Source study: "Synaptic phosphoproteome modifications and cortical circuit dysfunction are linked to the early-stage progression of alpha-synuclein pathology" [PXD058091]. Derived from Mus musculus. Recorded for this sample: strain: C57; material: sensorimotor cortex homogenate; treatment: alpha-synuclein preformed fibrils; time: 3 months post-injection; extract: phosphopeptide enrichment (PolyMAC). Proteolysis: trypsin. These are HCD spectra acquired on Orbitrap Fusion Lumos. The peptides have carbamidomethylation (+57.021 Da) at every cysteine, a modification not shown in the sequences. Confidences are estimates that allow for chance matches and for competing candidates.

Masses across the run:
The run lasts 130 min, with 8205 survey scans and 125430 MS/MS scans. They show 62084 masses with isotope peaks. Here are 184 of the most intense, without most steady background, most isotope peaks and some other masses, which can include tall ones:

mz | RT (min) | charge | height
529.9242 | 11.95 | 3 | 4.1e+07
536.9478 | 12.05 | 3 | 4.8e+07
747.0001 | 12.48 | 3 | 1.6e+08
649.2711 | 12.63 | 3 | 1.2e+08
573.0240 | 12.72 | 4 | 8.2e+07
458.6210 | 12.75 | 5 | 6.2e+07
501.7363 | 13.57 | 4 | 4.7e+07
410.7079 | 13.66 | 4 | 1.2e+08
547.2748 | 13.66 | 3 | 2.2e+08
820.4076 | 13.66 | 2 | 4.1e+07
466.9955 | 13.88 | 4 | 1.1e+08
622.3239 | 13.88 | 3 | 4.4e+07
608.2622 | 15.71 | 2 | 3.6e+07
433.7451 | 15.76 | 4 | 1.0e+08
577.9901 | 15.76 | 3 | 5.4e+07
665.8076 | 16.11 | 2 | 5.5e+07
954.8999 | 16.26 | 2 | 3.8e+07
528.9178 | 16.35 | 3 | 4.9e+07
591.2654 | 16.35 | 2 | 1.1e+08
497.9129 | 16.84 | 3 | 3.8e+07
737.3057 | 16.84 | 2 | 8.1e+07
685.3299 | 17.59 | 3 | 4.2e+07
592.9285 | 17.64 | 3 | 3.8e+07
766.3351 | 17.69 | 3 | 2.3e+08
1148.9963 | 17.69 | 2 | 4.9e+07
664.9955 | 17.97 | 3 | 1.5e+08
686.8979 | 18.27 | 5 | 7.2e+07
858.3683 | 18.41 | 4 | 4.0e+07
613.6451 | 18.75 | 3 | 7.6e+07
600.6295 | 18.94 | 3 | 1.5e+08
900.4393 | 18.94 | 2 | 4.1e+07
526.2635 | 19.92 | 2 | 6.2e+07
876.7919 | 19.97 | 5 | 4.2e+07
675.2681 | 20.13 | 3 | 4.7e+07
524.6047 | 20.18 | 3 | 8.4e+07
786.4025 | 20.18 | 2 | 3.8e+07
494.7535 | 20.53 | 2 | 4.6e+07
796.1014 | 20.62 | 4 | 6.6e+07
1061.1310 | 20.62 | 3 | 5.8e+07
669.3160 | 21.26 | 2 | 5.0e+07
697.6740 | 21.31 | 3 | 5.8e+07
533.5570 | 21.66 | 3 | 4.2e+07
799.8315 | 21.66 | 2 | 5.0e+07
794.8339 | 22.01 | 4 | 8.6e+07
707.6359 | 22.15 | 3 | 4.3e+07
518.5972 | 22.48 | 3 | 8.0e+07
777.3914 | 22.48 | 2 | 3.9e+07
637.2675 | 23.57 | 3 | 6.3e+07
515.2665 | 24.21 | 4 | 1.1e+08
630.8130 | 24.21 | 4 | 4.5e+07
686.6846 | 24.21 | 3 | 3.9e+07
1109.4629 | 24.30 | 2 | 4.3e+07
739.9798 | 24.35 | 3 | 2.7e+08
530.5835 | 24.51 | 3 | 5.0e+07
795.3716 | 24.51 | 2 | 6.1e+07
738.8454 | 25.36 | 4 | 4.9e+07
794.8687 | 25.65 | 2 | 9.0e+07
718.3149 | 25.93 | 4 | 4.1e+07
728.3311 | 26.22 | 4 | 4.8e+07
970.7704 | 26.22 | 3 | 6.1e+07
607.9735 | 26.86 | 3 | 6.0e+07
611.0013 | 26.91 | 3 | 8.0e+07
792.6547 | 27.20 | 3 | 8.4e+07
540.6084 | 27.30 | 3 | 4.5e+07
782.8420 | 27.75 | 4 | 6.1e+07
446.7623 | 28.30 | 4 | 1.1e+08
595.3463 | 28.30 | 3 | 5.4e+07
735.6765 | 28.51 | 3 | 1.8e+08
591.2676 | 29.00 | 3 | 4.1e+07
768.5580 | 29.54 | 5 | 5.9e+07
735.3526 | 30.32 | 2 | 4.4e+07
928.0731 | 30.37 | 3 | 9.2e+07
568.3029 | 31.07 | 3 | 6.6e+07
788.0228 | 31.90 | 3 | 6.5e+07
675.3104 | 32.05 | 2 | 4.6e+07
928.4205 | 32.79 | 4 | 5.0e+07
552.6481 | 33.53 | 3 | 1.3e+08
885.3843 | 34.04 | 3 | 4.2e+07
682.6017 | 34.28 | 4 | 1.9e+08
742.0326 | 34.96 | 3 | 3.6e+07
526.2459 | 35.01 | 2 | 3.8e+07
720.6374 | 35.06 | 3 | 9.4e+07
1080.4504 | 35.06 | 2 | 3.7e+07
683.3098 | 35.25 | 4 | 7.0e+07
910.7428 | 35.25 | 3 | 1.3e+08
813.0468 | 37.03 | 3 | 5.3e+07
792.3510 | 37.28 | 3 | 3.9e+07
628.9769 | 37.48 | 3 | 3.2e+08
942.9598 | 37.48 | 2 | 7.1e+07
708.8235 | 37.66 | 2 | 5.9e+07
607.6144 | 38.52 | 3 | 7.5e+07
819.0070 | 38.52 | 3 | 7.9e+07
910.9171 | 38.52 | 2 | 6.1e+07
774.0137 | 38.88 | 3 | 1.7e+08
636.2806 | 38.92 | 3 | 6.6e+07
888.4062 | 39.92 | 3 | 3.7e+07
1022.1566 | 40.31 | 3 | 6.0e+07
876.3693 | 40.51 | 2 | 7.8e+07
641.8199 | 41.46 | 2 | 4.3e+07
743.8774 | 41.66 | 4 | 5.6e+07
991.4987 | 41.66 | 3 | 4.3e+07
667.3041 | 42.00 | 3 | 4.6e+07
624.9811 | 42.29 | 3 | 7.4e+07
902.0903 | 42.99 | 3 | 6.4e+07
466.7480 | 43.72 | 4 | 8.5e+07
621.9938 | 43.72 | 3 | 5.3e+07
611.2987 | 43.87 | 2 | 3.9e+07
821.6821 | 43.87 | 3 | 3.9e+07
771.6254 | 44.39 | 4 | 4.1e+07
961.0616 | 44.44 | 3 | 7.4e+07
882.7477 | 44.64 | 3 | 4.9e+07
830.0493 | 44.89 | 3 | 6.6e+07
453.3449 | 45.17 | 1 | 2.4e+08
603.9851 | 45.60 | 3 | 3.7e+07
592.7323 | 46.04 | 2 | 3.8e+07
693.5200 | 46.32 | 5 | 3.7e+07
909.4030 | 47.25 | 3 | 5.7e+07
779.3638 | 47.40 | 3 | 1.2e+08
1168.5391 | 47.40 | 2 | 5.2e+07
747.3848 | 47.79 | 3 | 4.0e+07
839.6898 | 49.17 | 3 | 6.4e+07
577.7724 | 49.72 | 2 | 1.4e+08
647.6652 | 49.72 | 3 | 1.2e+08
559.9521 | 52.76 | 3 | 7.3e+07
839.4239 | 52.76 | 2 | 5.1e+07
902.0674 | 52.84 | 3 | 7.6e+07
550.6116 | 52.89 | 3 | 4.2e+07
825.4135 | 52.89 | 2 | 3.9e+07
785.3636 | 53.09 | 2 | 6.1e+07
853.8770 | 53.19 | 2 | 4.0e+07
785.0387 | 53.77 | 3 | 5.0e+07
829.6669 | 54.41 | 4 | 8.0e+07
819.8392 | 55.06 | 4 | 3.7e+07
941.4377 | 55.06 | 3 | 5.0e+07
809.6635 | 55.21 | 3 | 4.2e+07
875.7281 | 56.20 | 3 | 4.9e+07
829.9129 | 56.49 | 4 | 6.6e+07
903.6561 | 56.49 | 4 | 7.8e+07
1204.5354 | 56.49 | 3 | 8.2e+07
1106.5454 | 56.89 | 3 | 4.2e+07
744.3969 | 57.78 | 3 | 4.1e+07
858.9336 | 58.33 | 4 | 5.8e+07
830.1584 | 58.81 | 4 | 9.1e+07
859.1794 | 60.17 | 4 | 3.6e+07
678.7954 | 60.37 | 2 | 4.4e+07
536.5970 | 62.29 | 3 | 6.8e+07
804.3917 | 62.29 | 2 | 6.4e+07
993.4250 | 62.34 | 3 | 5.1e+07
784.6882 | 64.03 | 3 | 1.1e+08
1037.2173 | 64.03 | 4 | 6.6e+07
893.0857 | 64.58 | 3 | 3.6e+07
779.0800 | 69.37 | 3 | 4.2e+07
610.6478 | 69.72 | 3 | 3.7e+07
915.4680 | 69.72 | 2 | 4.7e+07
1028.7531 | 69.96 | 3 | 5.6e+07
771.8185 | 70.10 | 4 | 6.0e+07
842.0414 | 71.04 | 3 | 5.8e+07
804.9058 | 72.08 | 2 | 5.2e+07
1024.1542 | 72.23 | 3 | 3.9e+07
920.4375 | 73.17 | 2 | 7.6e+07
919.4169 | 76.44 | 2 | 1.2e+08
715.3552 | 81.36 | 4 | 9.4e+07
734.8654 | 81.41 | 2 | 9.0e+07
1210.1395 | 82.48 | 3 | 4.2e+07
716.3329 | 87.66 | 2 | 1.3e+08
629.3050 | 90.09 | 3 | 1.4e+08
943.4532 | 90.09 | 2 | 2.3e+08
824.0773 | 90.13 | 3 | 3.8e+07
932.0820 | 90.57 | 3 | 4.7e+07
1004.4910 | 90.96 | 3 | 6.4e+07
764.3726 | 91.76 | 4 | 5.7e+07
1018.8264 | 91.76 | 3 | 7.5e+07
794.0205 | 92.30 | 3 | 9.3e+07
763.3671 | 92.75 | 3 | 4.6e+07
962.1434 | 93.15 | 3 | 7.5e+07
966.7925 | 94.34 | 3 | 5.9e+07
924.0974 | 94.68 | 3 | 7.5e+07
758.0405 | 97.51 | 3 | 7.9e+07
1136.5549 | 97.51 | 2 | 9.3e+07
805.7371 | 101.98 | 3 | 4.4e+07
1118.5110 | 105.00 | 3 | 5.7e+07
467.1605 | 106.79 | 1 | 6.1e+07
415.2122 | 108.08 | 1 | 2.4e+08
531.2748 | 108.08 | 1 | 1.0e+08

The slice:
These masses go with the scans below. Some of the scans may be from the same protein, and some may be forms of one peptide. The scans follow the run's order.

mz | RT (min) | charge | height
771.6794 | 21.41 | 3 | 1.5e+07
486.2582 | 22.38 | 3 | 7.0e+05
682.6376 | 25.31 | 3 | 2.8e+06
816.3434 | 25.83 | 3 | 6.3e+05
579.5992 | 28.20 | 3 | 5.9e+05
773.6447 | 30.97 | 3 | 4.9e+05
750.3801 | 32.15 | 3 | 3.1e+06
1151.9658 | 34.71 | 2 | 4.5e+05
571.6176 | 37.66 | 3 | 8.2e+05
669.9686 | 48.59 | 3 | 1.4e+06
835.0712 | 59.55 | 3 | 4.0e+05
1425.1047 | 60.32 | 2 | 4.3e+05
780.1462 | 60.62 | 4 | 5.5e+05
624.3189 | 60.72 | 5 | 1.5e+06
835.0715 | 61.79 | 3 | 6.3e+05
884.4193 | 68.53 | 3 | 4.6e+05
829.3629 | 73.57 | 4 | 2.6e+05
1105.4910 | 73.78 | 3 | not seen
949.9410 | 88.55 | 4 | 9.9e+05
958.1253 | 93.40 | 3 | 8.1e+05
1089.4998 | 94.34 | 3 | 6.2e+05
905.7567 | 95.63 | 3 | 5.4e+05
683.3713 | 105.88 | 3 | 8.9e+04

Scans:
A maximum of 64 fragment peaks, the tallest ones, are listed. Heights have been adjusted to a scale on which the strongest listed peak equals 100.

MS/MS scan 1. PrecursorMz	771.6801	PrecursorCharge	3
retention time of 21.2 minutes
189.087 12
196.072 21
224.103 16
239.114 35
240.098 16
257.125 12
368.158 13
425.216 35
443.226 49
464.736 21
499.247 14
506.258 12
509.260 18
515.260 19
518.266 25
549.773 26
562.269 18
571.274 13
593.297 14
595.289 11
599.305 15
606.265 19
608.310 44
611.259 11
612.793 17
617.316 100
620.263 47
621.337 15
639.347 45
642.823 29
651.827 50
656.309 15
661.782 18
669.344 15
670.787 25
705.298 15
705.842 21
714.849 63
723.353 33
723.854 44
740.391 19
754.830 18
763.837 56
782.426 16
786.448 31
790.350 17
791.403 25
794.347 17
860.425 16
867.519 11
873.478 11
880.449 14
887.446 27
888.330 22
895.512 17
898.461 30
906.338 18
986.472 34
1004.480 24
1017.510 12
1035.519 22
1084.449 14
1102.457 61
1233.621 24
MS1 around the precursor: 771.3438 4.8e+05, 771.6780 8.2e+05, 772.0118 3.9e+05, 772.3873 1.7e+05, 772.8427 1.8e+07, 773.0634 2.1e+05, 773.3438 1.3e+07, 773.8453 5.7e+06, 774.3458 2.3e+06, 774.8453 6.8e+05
Putative IDs:
  SSSPGAGGGHSTSTS[Phospho]TSPATTLQR via the M+1 peak [very low, 10%]
  S[Phospho]SSPGAGGGHSTSTSTSPATTLQR via the M+1 peak [very low, 10%]
  SSS[Phospho]PGAGGGHSTSTSTSPATTLQR via the M+1 peak [very low, 10%]
  SSSPGAGGGHSTSTST[Phospho]SPATTLQR via the M+1 peak [very low, 5%]
From: IQ motif and SEC7 domain-containing protein 2 (Iqsec2, Q5DU25), if the peptide is right
Fragment ions, taking the likeliest candidate:
562.27	y10-H2O 2+
571.27	y10 2+
612.79	y11-H2O 2+
656.31	y12-H2O 2+
786.45	y7
873.48	y8

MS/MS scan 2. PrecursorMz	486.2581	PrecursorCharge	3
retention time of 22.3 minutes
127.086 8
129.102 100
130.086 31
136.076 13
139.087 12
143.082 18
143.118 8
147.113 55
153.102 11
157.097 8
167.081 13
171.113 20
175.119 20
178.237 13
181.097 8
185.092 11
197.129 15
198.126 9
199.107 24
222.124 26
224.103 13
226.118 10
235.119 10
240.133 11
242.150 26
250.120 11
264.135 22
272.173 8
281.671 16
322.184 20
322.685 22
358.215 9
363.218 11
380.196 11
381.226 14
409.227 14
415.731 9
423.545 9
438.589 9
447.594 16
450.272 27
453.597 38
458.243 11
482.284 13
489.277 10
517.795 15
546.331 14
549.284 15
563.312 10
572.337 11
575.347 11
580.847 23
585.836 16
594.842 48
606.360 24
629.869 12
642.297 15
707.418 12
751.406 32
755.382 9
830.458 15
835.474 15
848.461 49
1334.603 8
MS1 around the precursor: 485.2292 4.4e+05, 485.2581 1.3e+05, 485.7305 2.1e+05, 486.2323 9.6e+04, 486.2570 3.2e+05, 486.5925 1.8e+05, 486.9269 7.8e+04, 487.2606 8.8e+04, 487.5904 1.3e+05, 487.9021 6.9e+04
Putative IDs:
  TPS[Phospho]KKQTGVFGVK [moderate, 65%]
  T[Phospho]PSKKQTGVFGVK [very low, 30%]
From: Active breakpoint cluster region-related protein (Abr, Q5SSL4)
Fragment ions, taking the likeliest candidate:
129.10	y1-H2O
130.09	y1-NH3
147.11	y1
171.11	a2
181.10	b2-H2O
199.11	b2
409.23	y8-H2O 2+
450.27	y4
453.60	parent-H3PO4 3+
482.28	y9 2+
546.33	y10 2+
580.85	y11-H3PO4 2+
606.36	y6
835.47	y8

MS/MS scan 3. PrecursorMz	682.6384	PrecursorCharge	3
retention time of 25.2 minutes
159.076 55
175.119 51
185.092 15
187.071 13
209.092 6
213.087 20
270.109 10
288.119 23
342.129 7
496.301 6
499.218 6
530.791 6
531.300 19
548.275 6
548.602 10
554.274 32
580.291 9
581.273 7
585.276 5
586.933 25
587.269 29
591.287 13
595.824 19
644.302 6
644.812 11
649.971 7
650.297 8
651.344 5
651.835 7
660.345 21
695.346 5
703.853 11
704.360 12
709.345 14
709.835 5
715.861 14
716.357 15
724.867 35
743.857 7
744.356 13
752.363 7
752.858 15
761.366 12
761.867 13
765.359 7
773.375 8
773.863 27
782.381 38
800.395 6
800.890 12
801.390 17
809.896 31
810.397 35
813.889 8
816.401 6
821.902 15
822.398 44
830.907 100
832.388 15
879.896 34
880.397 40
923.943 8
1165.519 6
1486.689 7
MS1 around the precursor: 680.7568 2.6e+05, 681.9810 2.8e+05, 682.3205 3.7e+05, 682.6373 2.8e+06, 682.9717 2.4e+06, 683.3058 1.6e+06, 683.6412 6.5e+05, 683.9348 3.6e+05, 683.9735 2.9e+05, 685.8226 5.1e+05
Putative IDs:
  TGEPDEEEGTFRSS[Phospho]IRR [low, 45%]
  TGEPDEEEGTFRS[Phospho]SIRR [low, 40%]
  TGEPDEEEGT[Phospho]FRSSIRR [very low, 15%]
From: Phospholemman (Fxyd1, Q9Z239)
Fragment ions, taking the likeliest candidate:
159.08	b2
175.12	y1
185.09	internal-PD-CO
187.07	internal-GE
213.09	internal-PD
270.11	b3-H2O
288.12	b3
342.13	internal-EPD
531.30	y9-H3PO4 2+
580.29	y9 2+
586.93	y14 3+
587.27	y14 3+ isotope
595.82	y10-H3PO4 2+
644.81	y10 2+
649.97	parent-H3PO4 3+
660.35	y11-H3PO4 2+
724.87	y12-H3PO4 2+
773.86	y12 2+
782.38	y13-H3PO4 2+
830.91	y14-H3PO4 2+
879.90	y14 2+
880.40	y14 2+ isotope
923.94	y16-H3PO4 2+

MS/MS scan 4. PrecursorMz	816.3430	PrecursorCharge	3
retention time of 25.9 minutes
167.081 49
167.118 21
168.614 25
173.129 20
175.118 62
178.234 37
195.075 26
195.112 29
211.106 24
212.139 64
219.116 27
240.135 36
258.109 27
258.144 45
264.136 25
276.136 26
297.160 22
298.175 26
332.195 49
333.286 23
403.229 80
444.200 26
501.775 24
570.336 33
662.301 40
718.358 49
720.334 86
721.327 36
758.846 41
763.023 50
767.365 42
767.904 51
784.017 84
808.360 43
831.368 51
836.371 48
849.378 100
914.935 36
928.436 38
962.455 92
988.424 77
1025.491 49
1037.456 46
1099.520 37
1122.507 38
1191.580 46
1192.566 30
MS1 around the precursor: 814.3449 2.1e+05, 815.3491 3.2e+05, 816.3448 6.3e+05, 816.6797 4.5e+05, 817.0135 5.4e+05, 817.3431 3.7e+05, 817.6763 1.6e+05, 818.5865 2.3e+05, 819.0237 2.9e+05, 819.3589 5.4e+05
Putative IDs:
  KM[Oxidation]VSSEGSTES[Phospho]EHLEGMEAGQK [very low, 35%]
  KM[Oxidation]VSSEGS[Phospho]TESEHLEGMEAGQK [very low, 25%]
  KM[Oxidation]VSSEGST[Phospho]ESEHLEGMEAGQK [very low, 20%]
  KM[Oxidation]VSS[Phospho]EGSTESEHLEGMEAGQK [very low, 5%]
From: Liprin-alpha-2 (Ppfia2, Q8BSS9)
Fragment ions, taking the likeliest candidate:
212.14	b2-CH4SO
258.11	internal-EAG
258.14	y2-NH3
276.14	b2
332.20	y3
403.23	y4
720.33	y7
831.37	y8-H2O
836.37	y16-H3PO4 2+
849.38	y8
962.46	y9
1037.46	y20-H3PO4 2+
1099.52	y10

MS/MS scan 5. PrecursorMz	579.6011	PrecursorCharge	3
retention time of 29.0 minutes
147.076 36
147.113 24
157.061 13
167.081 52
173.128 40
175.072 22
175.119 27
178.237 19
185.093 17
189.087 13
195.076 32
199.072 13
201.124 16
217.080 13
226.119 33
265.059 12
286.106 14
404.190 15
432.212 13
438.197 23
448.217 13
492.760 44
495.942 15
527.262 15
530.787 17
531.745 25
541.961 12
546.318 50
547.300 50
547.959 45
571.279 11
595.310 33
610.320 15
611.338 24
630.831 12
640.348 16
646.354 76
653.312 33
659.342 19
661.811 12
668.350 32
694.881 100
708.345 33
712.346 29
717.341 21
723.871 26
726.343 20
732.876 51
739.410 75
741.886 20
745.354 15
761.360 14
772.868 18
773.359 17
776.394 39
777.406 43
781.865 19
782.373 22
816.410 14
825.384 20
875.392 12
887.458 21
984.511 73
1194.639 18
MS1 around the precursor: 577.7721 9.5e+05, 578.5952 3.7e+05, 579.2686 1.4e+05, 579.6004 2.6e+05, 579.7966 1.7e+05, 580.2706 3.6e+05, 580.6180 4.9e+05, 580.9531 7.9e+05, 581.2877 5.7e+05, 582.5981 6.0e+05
Putative IDs:
  SSEEDLRT[Phospho]PPRPVSS [high, 90%]
From: Isoform 14 of MAP kinase-activating death domain protein (Madd, Q80U28-14) (or a close relative)
Fragment ions:
147.08	a2
157.06	b2-H2O
175.07	b2
286.11	b3-H2O
546.32	y10-H3PO4 2+
595.31	y10 2+
668.35	y12-H3PO4 2+
708.35	y12-H2O 2+
717.34	y12 2+
723.87	b13-H3PO4 2+
732.88	y13-H3PO4 2+
739.41	y7
773.36	y13-NH3 2+
776.39	y14-H3PO4 2+
781.87	y13 2+
782.37	y13 2+ isotope
825.38	y14 2+

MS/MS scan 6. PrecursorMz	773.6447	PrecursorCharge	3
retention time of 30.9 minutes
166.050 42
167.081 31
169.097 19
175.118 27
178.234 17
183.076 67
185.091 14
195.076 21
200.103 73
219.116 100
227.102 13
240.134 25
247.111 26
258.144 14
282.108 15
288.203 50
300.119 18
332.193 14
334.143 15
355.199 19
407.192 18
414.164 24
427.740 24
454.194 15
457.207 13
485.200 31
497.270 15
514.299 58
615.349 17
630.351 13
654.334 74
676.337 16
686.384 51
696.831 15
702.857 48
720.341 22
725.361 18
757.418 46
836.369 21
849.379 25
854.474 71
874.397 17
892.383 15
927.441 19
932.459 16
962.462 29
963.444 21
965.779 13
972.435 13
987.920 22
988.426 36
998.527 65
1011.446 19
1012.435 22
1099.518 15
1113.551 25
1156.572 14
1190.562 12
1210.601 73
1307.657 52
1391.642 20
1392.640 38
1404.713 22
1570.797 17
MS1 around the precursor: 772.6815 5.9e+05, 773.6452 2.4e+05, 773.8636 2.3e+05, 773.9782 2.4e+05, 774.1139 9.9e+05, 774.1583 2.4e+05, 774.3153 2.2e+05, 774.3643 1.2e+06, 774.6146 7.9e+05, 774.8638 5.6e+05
Putative IDs:
  M[Oxidation]VSSEGSTES[Phospho]EHLEGMEAGQK [low, 40%]
  M[Oxidation]VSSEGS[Phospho]TESEHLEGMEAGQK [very low, 25%]
  M[Oxidation]VSSEGST[Phospho]ESEHLEGMEAGQK [very low, 20%]
From: Liprin-alpha-2 (Ppfia2, Q8BSS9)
Fragment ions, taking the likeliest candidate:
219.12	a2
247.11	b2
258.14	y2-NH3
332.19	y3
334.14	b3
720.34	y7
836.37	y16-H3PO4 2+
849.38	y8
962.46	y9
987.92	y19-H3PO4 2+
988.43	y19-H3PO4 2+ isotope
1099.52	y10

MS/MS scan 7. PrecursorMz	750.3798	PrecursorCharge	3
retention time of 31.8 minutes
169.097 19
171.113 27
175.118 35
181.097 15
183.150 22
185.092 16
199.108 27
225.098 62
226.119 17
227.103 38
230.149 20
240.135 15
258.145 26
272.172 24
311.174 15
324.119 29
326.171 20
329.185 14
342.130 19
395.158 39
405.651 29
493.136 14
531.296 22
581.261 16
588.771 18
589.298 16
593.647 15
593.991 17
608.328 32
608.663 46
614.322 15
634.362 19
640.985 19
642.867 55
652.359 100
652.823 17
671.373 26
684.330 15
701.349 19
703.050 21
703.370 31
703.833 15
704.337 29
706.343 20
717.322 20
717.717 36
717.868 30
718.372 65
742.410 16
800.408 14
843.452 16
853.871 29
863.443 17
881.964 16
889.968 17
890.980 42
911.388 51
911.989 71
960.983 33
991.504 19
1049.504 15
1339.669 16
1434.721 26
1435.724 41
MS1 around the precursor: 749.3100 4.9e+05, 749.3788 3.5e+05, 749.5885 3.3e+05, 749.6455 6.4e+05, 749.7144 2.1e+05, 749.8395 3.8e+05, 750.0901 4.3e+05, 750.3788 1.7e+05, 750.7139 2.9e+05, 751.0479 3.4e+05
Putative IDs:
  GLGTPAEATS[Phospho]PPRPRPGPTGPR [high, 85%]
  GLGTPAEAT[Phospho]SPPRPRPGPTGPR [very low, 5%]
From: Glutamate receptor ionotropic, kainate 5 (Grik5, Q61626)
Fragment ions, taking the likeliest candidate:
171.11	b2
175.12	y1
272.17	y2
311.17	b4-H2O
329.19	b4
634.36	y12-NH3 2+
642.87	y12 2+
717.72	parent-H3PO4 3+
717.87	y13-NH3 2+
911.99	b19-H3PO4 2+
960.98	b19 2+
1434.72	y13-NH3
1435.72	y13-NH3 isotope

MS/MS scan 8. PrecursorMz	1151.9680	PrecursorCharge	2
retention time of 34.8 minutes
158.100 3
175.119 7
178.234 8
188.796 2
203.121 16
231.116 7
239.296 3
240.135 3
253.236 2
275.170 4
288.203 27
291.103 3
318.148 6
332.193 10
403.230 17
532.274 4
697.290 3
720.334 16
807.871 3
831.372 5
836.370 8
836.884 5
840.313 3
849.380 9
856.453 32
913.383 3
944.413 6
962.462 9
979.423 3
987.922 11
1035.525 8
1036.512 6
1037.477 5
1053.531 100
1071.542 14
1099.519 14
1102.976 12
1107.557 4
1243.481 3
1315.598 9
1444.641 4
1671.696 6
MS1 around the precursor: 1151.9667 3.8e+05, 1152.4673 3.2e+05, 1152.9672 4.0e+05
Putative IDs:
  MVSSEGS[Phospho]TESEHLEGMEAGQK [moderate, 80%]
  MVSSEGST[Phospho]ESEHLEGMEAGQK [very low, 15%]
From: Liprin-alpha-2 (Ppfia2, Q8BSS9)
Fragment ions, taking the likeliest candidate:
203.12	a2
231.12	b2
275.17	y2
318.15	b3
332.19	y3
403.23	y4
532.27	y5
720.33	y7
831.37	y8-H2O
836.37	y16-H3PO4 2+
849.38	y8
944.41	y18-H3PO4 2+
962.46	y9
987.92	y19-H3PO4 2+
1099.52	y10
1102.98	parent-H3PO4 2+
1243.48	b12-H3PO4
1315.60	y12
1444.64	y13

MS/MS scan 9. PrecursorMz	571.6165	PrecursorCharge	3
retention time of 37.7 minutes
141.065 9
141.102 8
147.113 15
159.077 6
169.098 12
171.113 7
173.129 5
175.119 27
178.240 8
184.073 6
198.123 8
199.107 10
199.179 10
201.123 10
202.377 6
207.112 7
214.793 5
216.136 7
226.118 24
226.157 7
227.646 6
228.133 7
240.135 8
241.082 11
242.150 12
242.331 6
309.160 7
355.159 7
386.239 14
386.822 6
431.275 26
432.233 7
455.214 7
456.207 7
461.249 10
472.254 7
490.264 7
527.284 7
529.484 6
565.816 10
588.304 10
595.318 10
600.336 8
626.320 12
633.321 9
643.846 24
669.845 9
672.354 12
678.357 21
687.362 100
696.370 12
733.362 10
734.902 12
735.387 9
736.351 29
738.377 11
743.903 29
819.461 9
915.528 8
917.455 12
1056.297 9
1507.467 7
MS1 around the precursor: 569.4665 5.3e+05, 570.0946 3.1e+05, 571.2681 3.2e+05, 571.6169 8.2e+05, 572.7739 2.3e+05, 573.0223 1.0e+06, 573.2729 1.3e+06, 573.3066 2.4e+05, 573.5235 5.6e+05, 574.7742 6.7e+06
Putative IDs:
  GALSSS[Phospho]LRDLSDAGKR [high, 85%]
  GALSS[Phospho]SLRDLSDAGKR [very low, 10%]
From: IQ motif and SEC7 domain-containing protein 2 (Iqsec2, Q5DU25)
Fragment ions, taking the likeliest candidate:
175.12	y1
216.14	y4 2+
242.15	b3
431.28	y4
472.25	internal-RDLS
565.82	y10 2+
600.34	y11-H3PO4 2+
633.32	y6
643.85	y12-H3PO4 2+
687.36	y13-H3PO4 2+
736.35	y13 2+
743.90	y14-H3PO4 2+

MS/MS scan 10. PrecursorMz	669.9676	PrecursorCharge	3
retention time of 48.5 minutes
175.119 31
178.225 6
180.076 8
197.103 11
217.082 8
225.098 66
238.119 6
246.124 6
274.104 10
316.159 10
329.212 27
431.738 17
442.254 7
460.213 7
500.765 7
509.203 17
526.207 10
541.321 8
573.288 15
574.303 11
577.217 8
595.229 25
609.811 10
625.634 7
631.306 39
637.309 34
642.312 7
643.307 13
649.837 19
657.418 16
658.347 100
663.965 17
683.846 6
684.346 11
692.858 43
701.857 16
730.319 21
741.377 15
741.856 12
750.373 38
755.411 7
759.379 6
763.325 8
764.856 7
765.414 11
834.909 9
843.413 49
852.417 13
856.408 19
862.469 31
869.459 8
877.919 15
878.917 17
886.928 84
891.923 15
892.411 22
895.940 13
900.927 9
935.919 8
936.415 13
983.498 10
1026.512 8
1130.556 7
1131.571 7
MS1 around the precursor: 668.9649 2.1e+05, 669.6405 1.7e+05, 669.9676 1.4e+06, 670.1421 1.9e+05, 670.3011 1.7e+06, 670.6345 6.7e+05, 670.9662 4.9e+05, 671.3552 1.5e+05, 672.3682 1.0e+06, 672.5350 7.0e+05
Putative IDs:
  HSWDS[Phospho]PAFNNDVVQRR [very high, 99%]
From: IQ motif and SEC7 domain-containing protein 2 (Iqsec2, Q5DU25)
Fragment ions:
175.12	y1
197.10	a2
225.10	b2
329.21	y5 2+
442.25	y3-NH3
500.77	y8 2+
526.21	b4
541.32	y4-NH3
574.30	y9 2+
595.23	b5-H3PO4
609.81	y10 2+
637.31	parent-H3PO4 3+
649.84	y11-NH3 2+
657.42	y5
658.35	y11 2+
663.97	parent-H2O 3+
692.86	y12-H3PO4 2+
741.86	y12 2+
750.37	y13-H3PO4 2+
755.41	y6-NH3
763.33	b7-H3PO4
843.41	y14-H3PO4 2+
869.46	y7-NH3
886.93	y15-H3PO4 2+
892.41	y14 2+
935.92	y15 2+
936.42	y15 2+ isotope
983.50	y8-NH3
1130.56	y9-NH3

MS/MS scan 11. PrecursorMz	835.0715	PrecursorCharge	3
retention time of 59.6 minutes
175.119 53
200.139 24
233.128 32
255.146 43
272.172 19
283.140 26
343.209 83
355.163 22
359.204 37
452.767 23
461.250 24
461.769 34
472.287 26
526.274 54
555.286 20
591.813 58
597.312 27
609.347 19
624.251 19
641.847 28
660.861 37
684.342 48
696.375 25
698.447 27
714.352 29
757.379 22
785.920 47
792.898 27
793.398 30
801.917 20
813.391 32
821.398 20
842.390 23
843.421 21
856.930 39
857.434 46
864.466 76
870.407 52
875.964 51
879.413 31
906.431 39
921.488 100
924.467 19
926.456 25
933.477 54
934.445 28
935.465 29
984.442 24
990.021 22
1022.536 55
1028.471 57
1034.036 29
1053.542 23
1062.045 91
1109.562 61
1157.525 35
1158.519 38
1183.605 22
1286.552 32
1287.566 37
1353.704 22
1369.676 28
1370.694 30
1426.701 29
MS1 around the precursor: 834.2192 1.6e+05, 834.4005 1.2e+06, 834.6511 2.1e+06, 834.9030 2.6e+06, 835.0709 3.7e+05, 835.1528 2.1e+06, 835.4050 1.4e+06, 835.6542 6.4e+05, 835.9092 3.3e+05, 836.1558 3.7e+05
Putative IDs:
  NS[Phospho]VGSLDSTIEGSVISSPRPHQR [high, 90%]
From: IQ motif and SEC7 domain-containing protein 2 (Iqsec2, Q5DU25)
Fragment ions:
175.12	y1
283.14	b3-H3PO4
660.86	y12 2+
875.96	y16 2+
924.47	y17-H2O 2+
933.48	y17 2+
990.02	y18 2+
1053.54	y20-NH3 2+
1062.05	y20 2+

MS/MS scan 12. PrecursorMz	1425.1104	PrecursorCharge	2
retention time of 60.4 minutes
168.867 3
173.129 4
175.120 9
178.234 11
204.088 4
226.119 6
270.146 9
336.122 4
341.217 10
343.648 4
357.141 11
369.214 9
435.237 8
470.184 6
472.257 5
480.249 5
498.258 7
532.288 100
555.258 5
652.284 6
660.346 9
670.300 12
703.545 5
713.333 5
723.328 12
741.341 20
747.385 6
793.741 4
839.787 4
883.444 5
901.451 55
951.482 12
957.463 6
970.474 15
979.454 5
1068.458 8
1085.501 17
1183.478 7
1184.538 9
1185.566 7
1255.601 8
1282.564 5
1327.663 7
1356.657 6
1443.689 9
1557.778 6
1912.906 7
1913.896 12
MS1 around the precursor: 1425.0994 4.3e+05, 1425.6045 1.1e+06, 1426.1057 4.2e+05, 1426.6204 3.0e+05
Putative IDs:
  TVS[Phospho]VEGDAPGSDLSTAVDS[Phospho]PGSQPPYR [low, 60%]
  T[Phospho]VSVEGDAPGSDLSTAVDS[Phospho]PGSQPPYR [very low, 25%]
From: a variant or close relative of IQ motif and SEC7 domain-containing protein 2 (Iqsec2, Q5DU25)
Fragment ions, taking the likeliest candidate:
173.13	a2
175.12	y1
226.12	internal-QP
270.15	b3-H3PO4
357.14	internal-PGSD
369.21	b4-H3PO4
435.24	y3
498.26	b5-H3PO4
532.29	y4
660.35	y5
670.30	b7-H3PO4
741.34	b8-H3PO4
747.39	y6
883.44	y8-H2O
901.45	y8
970.47	y9-H3PO4
1068.46	y9
1085.50	y10-H3PO4
1183.48	y10
1255.60	y12-H3PO4
1282.56	y11
1356.66	y13-H3PO4
1443.69	y14-H3PO4
1912.91	y19-H3PO4
1913.90	y19-H3PO4 isotope

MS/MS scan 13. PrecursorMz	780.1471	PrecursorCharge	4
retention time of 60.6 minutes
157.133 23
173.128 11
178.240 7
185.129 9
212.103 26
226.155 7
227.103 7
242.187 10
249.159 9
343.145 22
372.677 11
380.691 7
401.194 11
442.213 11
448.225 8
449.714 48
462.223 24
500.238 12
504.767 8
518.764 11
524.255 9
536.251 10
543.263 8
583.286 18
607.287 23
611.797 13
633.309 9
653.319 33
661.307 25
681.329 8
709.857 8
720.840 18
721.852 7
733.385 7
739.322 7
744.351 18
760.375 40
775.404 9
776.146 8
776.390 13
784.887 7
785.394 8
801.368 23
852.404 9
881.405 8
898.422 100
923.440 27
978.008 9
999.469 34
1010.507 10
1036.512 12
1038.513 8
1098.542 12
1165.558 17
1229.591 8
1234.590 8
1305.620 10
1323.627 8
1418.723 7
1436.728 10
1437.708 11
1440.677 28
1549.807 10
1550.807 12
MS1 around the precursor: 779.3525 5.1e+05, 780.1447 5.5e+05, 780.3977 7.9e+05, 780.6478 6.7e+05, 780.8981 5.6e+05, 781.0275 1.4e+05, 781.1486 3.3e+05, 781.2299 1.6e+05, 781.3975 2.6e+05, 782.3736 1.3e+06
Putative IDs:
  ALSDHHVYLEGTLLKPNMVTPGHACTQK [very high, 99%]
From: Fructose-bisphosphate aldolase A (Aldoa, P05064)
Fragment ions:
157.13	a2
185.13	b2
212.10	internal-PN
226.16	internal-KP
242.19	internal-LK
343.15	internal-PNM
372.68	y6 2+
380.69	b7 2+
442.21	internal-PNMV
449.71	y8 2+
462.22	b8 2+
500.24	y9 2+
518.76	b9 2+
536.25	y4
543.26	internal-PNMVT
583.29	b10 2+
607.29	y5
611.80	b11 2+
633.31	a6
653.32	b12-H2O 2+
661.31	b6
709.86	b13-H2O 2+
720.84	y13 2+
744.35	y6
760.38	b7
775.40	b14 2+
784.89	y14 2+
785.39	y14 2+ isotope
801.37	y7
898.42	y8
923.44	b8
999.47	y9
1098.54	y10
1165.56	b10
1305.62	b12-H2O
1323.63	b12
1436.73	b13
1440.68	y13
1549.81	b14
1550.81	b14 isotope

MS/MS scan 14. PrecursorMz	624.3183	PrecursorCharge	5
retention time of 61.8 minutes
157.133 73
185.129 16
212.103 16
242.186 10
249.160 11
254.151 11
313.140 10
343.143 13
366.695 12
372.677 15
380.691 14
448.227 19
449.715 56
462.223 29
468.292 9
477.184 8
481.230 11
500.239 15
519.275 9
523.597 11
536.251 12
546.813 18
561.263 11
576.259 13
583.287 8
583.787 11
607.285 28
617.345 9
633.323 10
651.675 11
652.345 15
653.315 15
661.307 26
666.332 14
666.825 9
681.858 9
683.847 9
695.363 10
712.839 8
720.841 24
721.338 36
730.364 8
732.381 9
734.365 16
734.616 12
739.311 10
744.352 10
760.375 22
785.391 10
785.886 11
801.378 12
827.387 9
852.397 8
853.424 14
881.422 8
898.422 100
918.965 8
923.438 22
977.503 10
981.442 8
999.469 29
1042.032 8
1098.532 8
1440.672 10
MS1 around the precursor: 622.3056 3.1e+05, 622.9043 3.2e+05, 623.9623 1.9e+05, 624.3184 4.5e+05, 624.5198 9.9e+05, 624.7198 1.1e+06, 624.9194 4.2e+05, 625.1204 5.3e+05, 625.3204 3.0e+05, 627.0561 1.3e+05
The same neutral mass as scan 13, in a different charge state. Recurring here: scan 13's y6 2+, y8, y8 2+, y9, y9 2+, y10, y13 and y13 2+.
Putative IDs:
  ALSDHHVYLEGTLLKPNMVTPGHACTQK [very high, 99%]
From: Fructose-bisphosphate aldolase A (Aldoa, P05064)
Fragment ions:
157.13	a2
185.13	b2
212.10	internal-PN
242.19	internal-LK
254.15	b3-H2O
343.14	internal-PNM
372.68	y6 2+
380.69	b7 2+
449.72	y8 2+
462.22	b8 2+
477.18	internal-SDHH
500.24	y9 2+
523.60	y14 3+
536.25	y4
583.29	b10 2+
583.79	b10 2+ isotope
607.29	y5
651.68	y18 3+
653.32	b12-H2O 2+
661.31	b6
720.84	y13 2+
721.34	y13 2+ isotope
732.38	y20 3+
744.35	y6
760.38	b7
898.42	y8
923.44	b8
999.47	y9
1098.53	y10
1440.67	y13

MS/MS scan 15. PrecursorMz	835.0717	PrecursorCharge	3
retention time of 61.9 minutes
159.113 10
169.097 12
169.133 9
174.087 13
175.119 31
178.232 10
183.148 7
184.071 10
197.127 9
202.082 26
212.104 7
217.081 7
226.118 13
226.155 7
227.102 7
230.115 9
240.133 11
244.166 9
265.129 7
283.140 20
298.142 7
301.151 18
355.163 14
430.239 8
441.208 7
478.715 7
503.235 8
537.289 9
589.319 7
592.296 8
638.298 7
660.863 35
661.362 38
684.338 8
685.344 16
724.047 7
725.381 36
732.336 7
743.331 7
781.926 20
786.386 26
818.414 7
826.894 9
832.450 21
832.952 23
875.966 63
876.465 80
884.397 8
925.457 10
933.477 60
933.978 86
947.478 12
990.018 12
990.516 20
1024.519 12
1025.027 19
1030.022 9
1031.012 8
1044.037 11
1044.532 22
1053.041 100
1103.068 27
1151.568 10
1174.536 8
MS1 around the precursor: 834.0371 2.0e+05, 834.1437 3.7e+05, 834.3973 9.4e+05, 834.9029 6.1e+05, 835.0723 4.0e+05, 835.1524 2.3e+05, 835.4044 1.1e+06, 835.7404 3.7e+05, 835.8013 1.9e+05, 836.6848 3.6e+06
Same precursor as scan 11, but 2 min later. A modification may sit on another residue here, which would move the fragments between the two sites. The peaks in common include that scan's y1, y12 2+, y16 2+, y17 2+ and y18 2+.
Putative IDs:
  NSVGS[Phospho]LDSTIEGSVISSPRPHQR [very high, 99%]
From: IQ motif and SEC7 domain-containing protein 2 (Iqsec2, Q5DU25)
Fragment ions:
174.09	a2
175.12	y1
184.07	b2-H2O
202.08	b2
283.14	b3-H2O
301.15	b3
430.24	y7-H2O 2+
537.29	y4
660.86	y12 2+
661.36	y12 2+ isotope
725.38	y13 2+
781.93	y14 2+
832.45	y15 2+
832.95	y15 2+ isotope
875.97	y16 2+
876.47	y16 2+ isotope
933.48	y17 2+
933.98	y17 2+ isotope
947.48	y8-NH3
990.02	y18 2+
990.52	y18 2+ isotope
1053.04	y20-H3PO4 2+
1151.57	y21 2+

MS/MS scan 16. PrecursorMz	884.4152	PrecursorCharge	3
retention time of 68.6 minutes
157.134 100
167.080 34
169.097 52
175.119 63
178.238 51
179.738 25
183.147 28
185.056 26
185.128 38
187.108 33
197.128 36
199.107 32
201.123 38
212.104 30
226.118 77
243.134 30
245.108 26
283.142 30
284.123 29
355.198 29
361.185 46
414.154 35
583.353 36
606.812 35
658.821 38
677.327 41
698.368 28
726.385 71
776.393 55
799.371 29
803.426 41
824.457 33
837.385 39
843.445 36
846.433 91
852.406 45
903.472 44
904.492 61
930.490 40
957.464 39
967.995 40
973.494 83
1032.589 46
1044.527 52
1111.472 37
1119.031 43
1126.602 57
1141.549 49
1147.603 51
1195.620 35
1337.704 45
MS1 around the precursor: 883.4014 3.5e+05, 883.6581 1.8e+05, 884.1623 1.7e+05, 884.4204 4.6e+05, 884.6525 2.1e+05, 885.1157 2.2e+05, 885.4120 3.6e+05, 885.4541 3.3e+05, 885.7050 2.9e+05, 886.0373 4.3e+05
Putative IDs:
  ALSDS[Phospho]YELSTDLQDKKVEMLER via the M+1 peak [very low, 30%]
  ALS[Phospho]DSYELSTDLQDKKVEMLER via the M+1 peak [very low, 25%]
  ALSDSY[Phospho]ELSTDLQDKKVEMLER via the M+1 peak [very low, 15%]
  ALS[Phospho]DSYELSTDLQ[Deamidated]DKKVEMLER [very low, 15%]
From: IQ motif and SEC7 domain-containing protein 2 (Iqsec2, Q5DU25)
Fragment ions, taking the likeliest candidate:
157.13	a2
175.12	y1
185.13	b2
677.33	y5
776.39	y6
846.43	y14 2+
904.49	y7
1032.59	y8
1147.60	y9

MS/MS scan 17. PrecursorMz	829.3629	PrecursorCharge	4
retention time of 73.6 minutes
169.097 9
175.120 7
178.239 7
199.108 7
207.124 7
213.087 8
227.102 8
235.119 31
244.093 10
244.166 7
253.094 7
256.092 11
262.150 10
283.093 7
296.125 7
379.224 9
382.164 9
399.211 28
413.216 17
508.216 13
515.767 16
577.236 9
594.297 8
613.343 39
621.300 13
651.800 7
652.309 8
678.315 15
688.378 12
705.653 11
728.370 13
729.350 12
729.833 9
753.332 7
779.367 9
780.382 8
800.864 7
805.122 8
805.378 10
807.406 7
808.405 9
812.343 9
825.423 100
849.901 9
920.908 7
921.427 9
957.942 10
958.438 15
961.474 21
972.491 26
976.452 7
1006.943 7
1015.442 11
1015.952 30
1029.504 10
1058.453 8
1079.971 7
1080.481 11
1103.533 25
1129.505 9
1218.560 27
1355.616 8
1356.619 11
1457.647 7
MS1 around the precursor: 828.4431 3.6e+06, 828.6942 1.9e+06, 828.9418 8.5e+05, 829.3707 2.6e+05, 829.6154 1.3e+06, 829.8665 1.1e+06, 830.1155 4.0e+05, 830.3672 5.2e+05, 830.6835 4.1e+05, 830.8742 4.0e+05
Putative IDs:
  ASDPHLGTLS[Phospho]PEDSELETHDMFPDTIHSR [very high, 98%]
From: Mitogen-activated protein kinase kinase kinase kinase 2 (Map4k2, Q61161)
Fragment ions:
175.12	y1
199.11	internal-PE-CO
207.12	internal-PH-CO
213.09	internal-DP
227.10	internal-PE
235.12	internal-PH
253.09	internal-HD
256.09	b3-H2O
262.15	y2
399.21	y3
413.22	y7 2+
508.22	b5
613.34	y5
621.30	b6
651.80	b13-H3PO4 2+
678.32	b7
728.37	y6
779.37	b8
807.41	y7-H2O
825.42	y7
849.90	y14 2+
957.94	y16 2+
958.44	y16 2+ isotope
961.47	b10-H3PO4
972.49	y8
1006.94	y17-NH3 2+
1015.44	y17 2+
1079.97	y18 2+
1080.48	y18 2+ isotope
1103.53	y9
1218.56	y10
1355.62	y11
1356.62	y11 isotope

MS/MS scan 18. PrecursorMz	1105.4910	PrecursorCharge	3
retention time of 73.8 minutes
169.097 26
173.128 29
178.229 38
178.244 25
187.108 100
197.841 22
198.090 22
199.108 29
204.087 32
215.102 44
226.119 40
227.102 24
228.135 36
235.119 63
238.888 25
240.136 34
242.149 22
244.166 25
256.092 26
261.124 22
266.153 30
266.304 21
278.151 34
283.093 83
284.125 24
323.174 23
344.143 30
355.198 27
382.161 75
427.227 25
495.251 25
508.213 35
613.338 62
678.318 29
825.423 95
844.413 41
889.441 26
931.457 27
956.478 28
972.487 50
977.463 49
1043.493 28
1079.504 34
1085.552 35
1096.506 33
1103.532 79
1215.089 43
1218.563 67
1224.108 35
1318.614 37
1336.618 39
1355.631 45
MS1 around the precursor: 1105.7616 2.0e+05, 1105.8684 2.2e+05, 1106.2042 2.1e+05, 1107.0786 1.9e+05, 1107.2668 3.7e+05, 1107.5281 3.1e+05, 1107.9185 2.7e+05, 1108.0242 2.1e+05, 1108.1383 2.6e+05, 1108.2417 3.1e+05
Same neutral mass as scan 17, in a different charge state and at about the same time. The peaks in common include that scan's b5, b7, y5, y7, y8, y9, y10 and y11.
Putative IDs:
  ASDPHLGTLS[Phospho]PEDSELETHDMFPDTIHSR [low, 60%]
  ASDPHLGT[Phospho]LSPEDSELETHDMFPDTIHSR [very low, 15%]
  ASDPHLGTLSPEDS[Phospho]ELETHDMFPDTIHSR [very low, 10%]
From: Mitogen-activated protein kinase kinase kinase kinase 2 (Map4k2, Q61161)
Fragment ions, taking the likeliest candidate:
256.09	b3-H2O
508.21	b5
613.34	y5
678.32	b7
825.42	y7
972.49	y8
1103.53	y9
1218.56	y10
1355.63	y11

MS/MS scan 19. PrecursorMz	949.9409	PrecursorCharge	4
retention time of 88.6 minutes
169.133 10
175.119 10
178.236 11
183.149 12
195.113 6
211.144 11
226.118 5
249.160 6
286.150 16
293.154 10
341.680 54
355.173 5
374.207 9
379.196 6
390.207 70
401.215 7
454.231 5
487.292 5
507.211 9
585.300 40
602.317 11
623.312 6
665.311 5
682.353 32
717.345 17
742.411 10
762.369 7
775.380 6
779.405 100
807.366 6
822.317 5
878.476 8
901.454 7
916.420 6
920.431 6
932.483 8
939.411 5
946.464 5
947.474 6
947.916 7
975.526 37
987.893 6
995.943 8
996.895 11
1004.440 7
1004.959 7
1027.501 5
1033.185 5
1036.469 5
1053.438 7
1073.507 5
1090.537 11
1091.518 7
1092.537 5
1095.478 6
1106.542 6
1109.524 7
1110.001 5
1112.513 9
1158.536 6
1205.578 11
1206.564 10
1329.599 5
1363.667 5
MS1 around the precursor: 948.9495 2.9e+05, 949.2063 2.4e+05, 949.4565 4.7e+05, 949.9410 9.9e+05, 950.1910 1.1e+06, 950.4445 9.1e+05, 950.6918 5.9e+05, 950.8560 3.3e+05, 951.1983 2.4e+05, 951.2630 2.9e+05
Putative IDs:
  RES[Phospho]KEQQEDSSATSFSDLPLYLDDPVPPPSPER [low, 45%]
  RESKEQQEDS[Phospho]SATSFSDLPLYLDDPVPPPSPER [very low, 15%]
  RESKEQQEDSS[Phospho]ATSFSDLPLYLDDPVPPPSPER [very low, 15%]
  RESKEQQEDSSATS[Phospho]FSDLPLYLDDPVPPPSPER [very low, 10%]
From: IQ motif and SEC7 domain-containing protein 2 (Iqsec2, Q5DU25)
Fragment ions, taking the likeliest candidate:
175.12	y1
183.15	internal-LP-CO
195.11	internal-PP
211.14	internal-LP
286.15	b2
293.15	y5 2+
341.68	y6 2+
355.17	b3-H3PO4
374.21	internal-PLY
379.20	internal-PPPS
390.21	y7 2+
401.22	y3
487.29	internal-LPLY
507.21	internal-YLDD
585.30	y5
602.32	internal-PLYLD
682.35	y6
717.35	internal-PLYLDD
779.41	y7
878.48	y8
975.53	y9
987.89	b17-H2O 2+
996.90	b17 2+
1004.44	b18-H3PO4 2+
1053.44	b18 2+
1109.52	b20-H3PO4 2+
1205.58	y11

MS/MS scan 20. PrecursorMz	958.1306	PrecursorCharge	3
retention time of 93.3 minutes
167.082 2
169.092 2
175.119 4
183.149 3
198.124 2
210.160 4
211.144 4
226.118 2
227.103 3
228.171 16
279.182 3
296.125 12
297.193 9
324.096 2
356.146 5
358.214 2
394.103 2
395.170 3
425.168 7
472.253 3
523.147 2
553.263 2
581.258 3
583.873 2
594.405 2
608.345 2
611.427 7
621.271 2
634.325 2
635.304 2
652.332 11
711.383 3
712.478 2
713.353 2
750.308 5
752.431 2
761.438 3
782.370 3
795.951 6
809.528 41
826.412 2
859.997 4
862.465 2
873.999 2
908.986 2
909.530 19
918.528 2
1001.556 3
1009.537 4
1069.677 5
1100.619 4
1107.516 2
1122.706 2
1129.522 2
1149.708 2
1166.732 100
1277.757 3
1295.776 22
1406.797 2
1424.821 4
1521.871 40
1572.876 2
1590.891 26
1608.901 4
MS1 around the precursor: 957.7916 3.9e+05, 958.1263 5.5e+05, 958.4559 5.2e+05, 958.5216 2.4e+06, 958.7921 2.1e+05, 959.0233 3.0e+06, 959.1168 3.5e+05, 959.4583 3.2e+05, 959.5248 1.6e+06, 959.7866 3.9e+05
Putative IDs:
  RLSN[Deamidated]GS[Phospho]IDSTDDTSQIVELQELLEK via the M+1 peak [low, 60%]
From: Liprin-alpha-2 (Ppfia2, Q8BSS9), if the peptide is right
Fragment ions:
472.25	b4
711.38	b7-H3PO4
826.41	b8-H3PO4
1001.56	y8
1100.62	y9
1129.52	b11-H3PO4

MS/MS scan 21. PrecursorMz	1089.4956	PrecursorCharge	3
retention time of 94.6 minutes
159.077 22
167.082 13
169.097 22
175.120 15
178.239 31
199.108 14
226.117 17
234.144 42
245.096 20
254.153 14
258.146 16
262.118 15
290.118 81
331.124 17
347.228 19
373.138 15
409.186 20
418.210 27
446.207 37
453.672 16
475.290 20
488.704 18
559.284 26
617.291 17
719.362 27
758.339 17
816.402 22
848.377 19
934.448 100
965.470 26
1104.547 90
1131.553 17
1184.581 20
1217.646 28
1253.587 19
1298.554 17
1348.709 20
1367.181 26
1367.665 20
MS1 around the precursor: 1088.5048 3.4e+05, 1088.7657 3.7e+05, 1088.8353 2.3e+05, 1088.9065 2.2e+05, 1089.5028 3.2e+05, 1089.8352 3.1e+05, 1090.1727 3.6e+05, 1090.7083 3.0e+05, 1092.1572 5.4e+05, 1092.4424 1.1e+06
Putative IDs:
  TGMFPS[Phospho]NFIKELSGESDELGISQDEQLSK [very low, 35%]
  TGMFPSNFIKELS[Phospho]GESDELGISQDEQLSK [very low, 30%]
  TGMFPSNFIKELSGES[Phospho]DELGISQDEQLSK [very low, 25%]
From: SH3 domain-containing kinase-binding protein 1 (Sh3kbp1, Q8R550)
Fragment ions, taking the likeliest candidate:
159.08	b2
234.14	y2
258.15	internal-KE
262.12	a3
290.12	b3
331.12	internal-SQD
347.23	y3
373.14	internal-QDE
475.29	y4
719.36	y6
758.34	b13-NH3 2+
934.45	y8
1104.55	y10
1217.65	y11

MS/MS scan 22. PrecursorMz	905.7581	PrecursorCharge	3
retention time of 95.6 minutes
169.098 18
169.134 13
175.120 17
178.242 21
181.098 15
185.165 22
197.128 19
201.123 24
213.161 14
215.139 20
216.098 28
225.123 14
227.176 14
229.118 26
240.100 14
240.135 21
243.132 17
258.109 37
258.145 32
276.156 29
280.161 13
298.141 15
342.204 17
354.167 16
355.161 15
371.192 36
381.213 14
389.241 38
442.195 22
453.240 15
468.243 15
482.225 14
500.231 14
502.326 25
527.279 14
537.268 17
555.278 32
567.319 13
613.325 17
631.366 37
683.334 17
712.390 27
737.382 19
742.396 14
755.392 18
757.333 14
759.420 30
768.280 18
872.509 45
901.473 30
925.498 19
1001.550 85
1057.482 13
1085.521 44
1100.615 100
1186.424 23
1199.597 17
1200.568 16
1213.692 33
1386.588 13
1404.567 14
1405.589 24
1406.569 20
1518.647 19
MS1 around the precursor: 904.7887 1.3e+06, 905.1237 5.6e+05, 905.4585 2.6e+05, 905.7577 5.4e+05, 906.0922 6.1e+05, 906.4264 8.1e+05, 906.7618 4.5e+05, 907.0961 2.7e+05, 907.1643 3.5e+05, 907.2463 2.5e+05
Putative IDs:
  LSN[Deamidated]GS[Phospho]IDSTDDTSQIVELQELLEK [high, 90%]
From: Liprin-alpha-2 (Ppfia2, Q8BSS9)
Fragment ions:
185.17	internal-IV-CO
201.12	b2
213.16	internal-IV
215.14	internal-EL-CO
216.10	internal-SQ
225.12	internal-EL-H2O
227.18	internal-LL
229.12	internal-ID
240.10	internal-QE-H2O
243.13	internal-EL
258.11	internal-QE
258.15	y2-H2O
276.16	y2
298.14	b3-H2O
342.20	internal-IVE
355.16	b4-H2O
371.19	internal-ELQ
389.24	y3
442.20	b5-H3PO4
500.23	internal-ELQE
502.33	y4
555.28	b6-H3PO4
631.37	y5
742.40	y6-NH3
757.33	b8-H3PO4
759.42	y6
768.28	b7
872.51	y7
1001.55	y8
1100.62	y9
1186.42	b11
1200.57	y21 2+
1213.69	y10
1404.57	b14-H3PO4

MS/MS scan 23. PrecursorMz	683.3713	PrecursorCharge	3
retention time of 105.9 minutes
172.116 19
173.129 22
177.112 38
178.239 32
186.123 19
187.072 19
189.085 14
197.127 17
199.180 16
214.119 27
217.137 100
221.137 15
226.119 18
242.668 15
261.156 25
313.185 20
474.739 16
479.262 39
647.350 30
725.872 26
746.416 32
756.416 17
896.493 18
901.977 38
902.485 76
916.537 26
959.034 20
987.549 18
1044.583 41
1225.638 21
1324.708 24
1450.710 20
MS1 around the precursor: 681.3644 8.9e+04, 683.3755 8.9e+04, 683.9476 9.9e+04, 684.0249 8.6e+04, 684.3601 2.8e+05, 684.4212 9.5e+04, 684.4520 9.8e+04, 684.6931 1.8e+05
Putative IDs:
  MLAEDELRDAVLLVFANK via the M+1 peak [very low, 35%]
From: ADP-ribosylation factor 1 (Arf1, P84078) (or a close relative), if the peptide is right
Fragment ions:
217.14	a2
261.16	y2
479.26	y4
901.98	y16 2+
902.49	y16 2+ isotope

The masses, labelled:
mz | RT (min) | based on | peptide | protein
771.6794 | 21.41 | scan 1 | SSSPGAGGGHSTSTS[Phospho]TSPATTLQR via the M+1 peak (only a guess) | Iqsec2, if the peptide is right
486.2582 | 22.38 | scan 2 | TPS[Phospho]KKQTGVFGVK (site uncertain) | Abr
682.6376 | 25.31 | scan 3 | TGEPDEEEGTFRSS[Phospho]IRR (site uncertain) | Fxyd1
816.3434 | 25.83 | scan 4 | KM[Oxidation]VSSEGSTES[Phospho]EHLEGMEAGQK (site uncertain) | Ppfia2
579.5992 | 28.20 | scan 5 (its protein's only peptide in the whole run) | SSEEDLRT[Phospho]PPRPVSS | Madd (or a close relative) (rests on one peptide)
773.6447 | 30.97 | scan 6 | M[Oxidation]VSSEGSTES[Phospho]EHLEGMEAGQK (site uncertain) | Ppfia2
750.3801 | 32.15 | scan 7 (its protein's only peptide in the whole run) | GLGTPAEATS[Phospho]PPRPRPGPTGPR (site uncertain) | Grik5 (rests on one peptide)
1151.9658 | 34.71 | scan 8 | MVSSEGS[Phospho]TESEHLEGMEAGQK (site uncertain) | Ppfia2
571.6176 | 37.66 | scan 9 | GALSSS[Phospho]LRDLSDAGKR (site uncertain) | Iqsec2
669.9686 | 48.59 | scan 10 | HSWDS[Phospho]PAFNNDVVQRR | Iqsec2
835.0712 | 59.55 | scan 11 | NS[Phospho]VGSLDSTIEGSVISSPRPHQR | Iqsec2
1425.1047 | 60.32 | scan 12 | TVS[Phospho]VEGDAPGSDLSTAVDS[Phospho]PGSQPPYR (site uncertain) | a variant or close relative of Iqsec2
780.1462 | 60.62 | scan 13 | ALSDHHVYLEGTLLKPNMVTPGHACTQK | Aldoa
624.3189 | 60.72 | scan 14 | ALSDHHVYLEGTLLKPNMVTPGHACTQK | Aldoa
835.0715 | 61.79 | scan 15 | NSVGS[Phospho]LDSTIEGSVISSPRPHQR | Iqsec2
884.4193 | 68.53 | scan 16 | ALSDS[Phospho]YELSTDLQDKKVEMLER via the M+1 peak (modification uncertain) | Iqsec2
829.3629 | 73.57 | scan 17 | ASDPHLGTLS[Phospho]PEDSELETHDMFPDTIHSR | Map4k2
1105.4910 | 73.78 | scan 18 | ASDPHLGTLS[Phospho]PEDSELETHDMFPDTIHSR (site uncertain) | Map4k2
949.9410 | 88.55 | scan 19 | RES[Phospho]KEQQEDSSATSFSDLPLYLDDPVPPPSPER (site uncertain) | Iqsec2
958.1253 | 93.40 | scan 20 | RLSN[Deamidated]GS[Phospho]IDSTDDTSQIVELQELLEK via the M+1 peak (uncertain) | Ppfia2, if the peptide is right
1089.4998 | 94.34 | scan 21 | TGMFPS[Phospho]NFIKELSGESDELGISQDEQLSK (site uncertain) | Sh3kbp1
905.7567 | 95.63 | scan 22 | LSN[Deamidated]GS[Phospho]IDSTDDTSQIVELQELLEK | Ppfia2
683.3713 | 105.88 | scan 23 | MLAEDELRDAVLLVFANK via the M+1 peak (only a guess) | Arf1 (or a close relative), if the peptide is right

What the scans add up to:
- Scans 4, 6, 8 and 22: 3 peptides of Liprin-alpha-2 (Ppfia2, Q8BSS9). These scans cover residues 229-250 and 256-279 of its 1257 residues. Scan 20 may belong here too.
- Scans 9, 10, 11, 12, 15, 16 and 19: 6 peptides of IQ motif and SEC7 domain-containing protein 2 (Iqsec2, Q5DU25) or of its close relatives. Scan 1 may belong here too.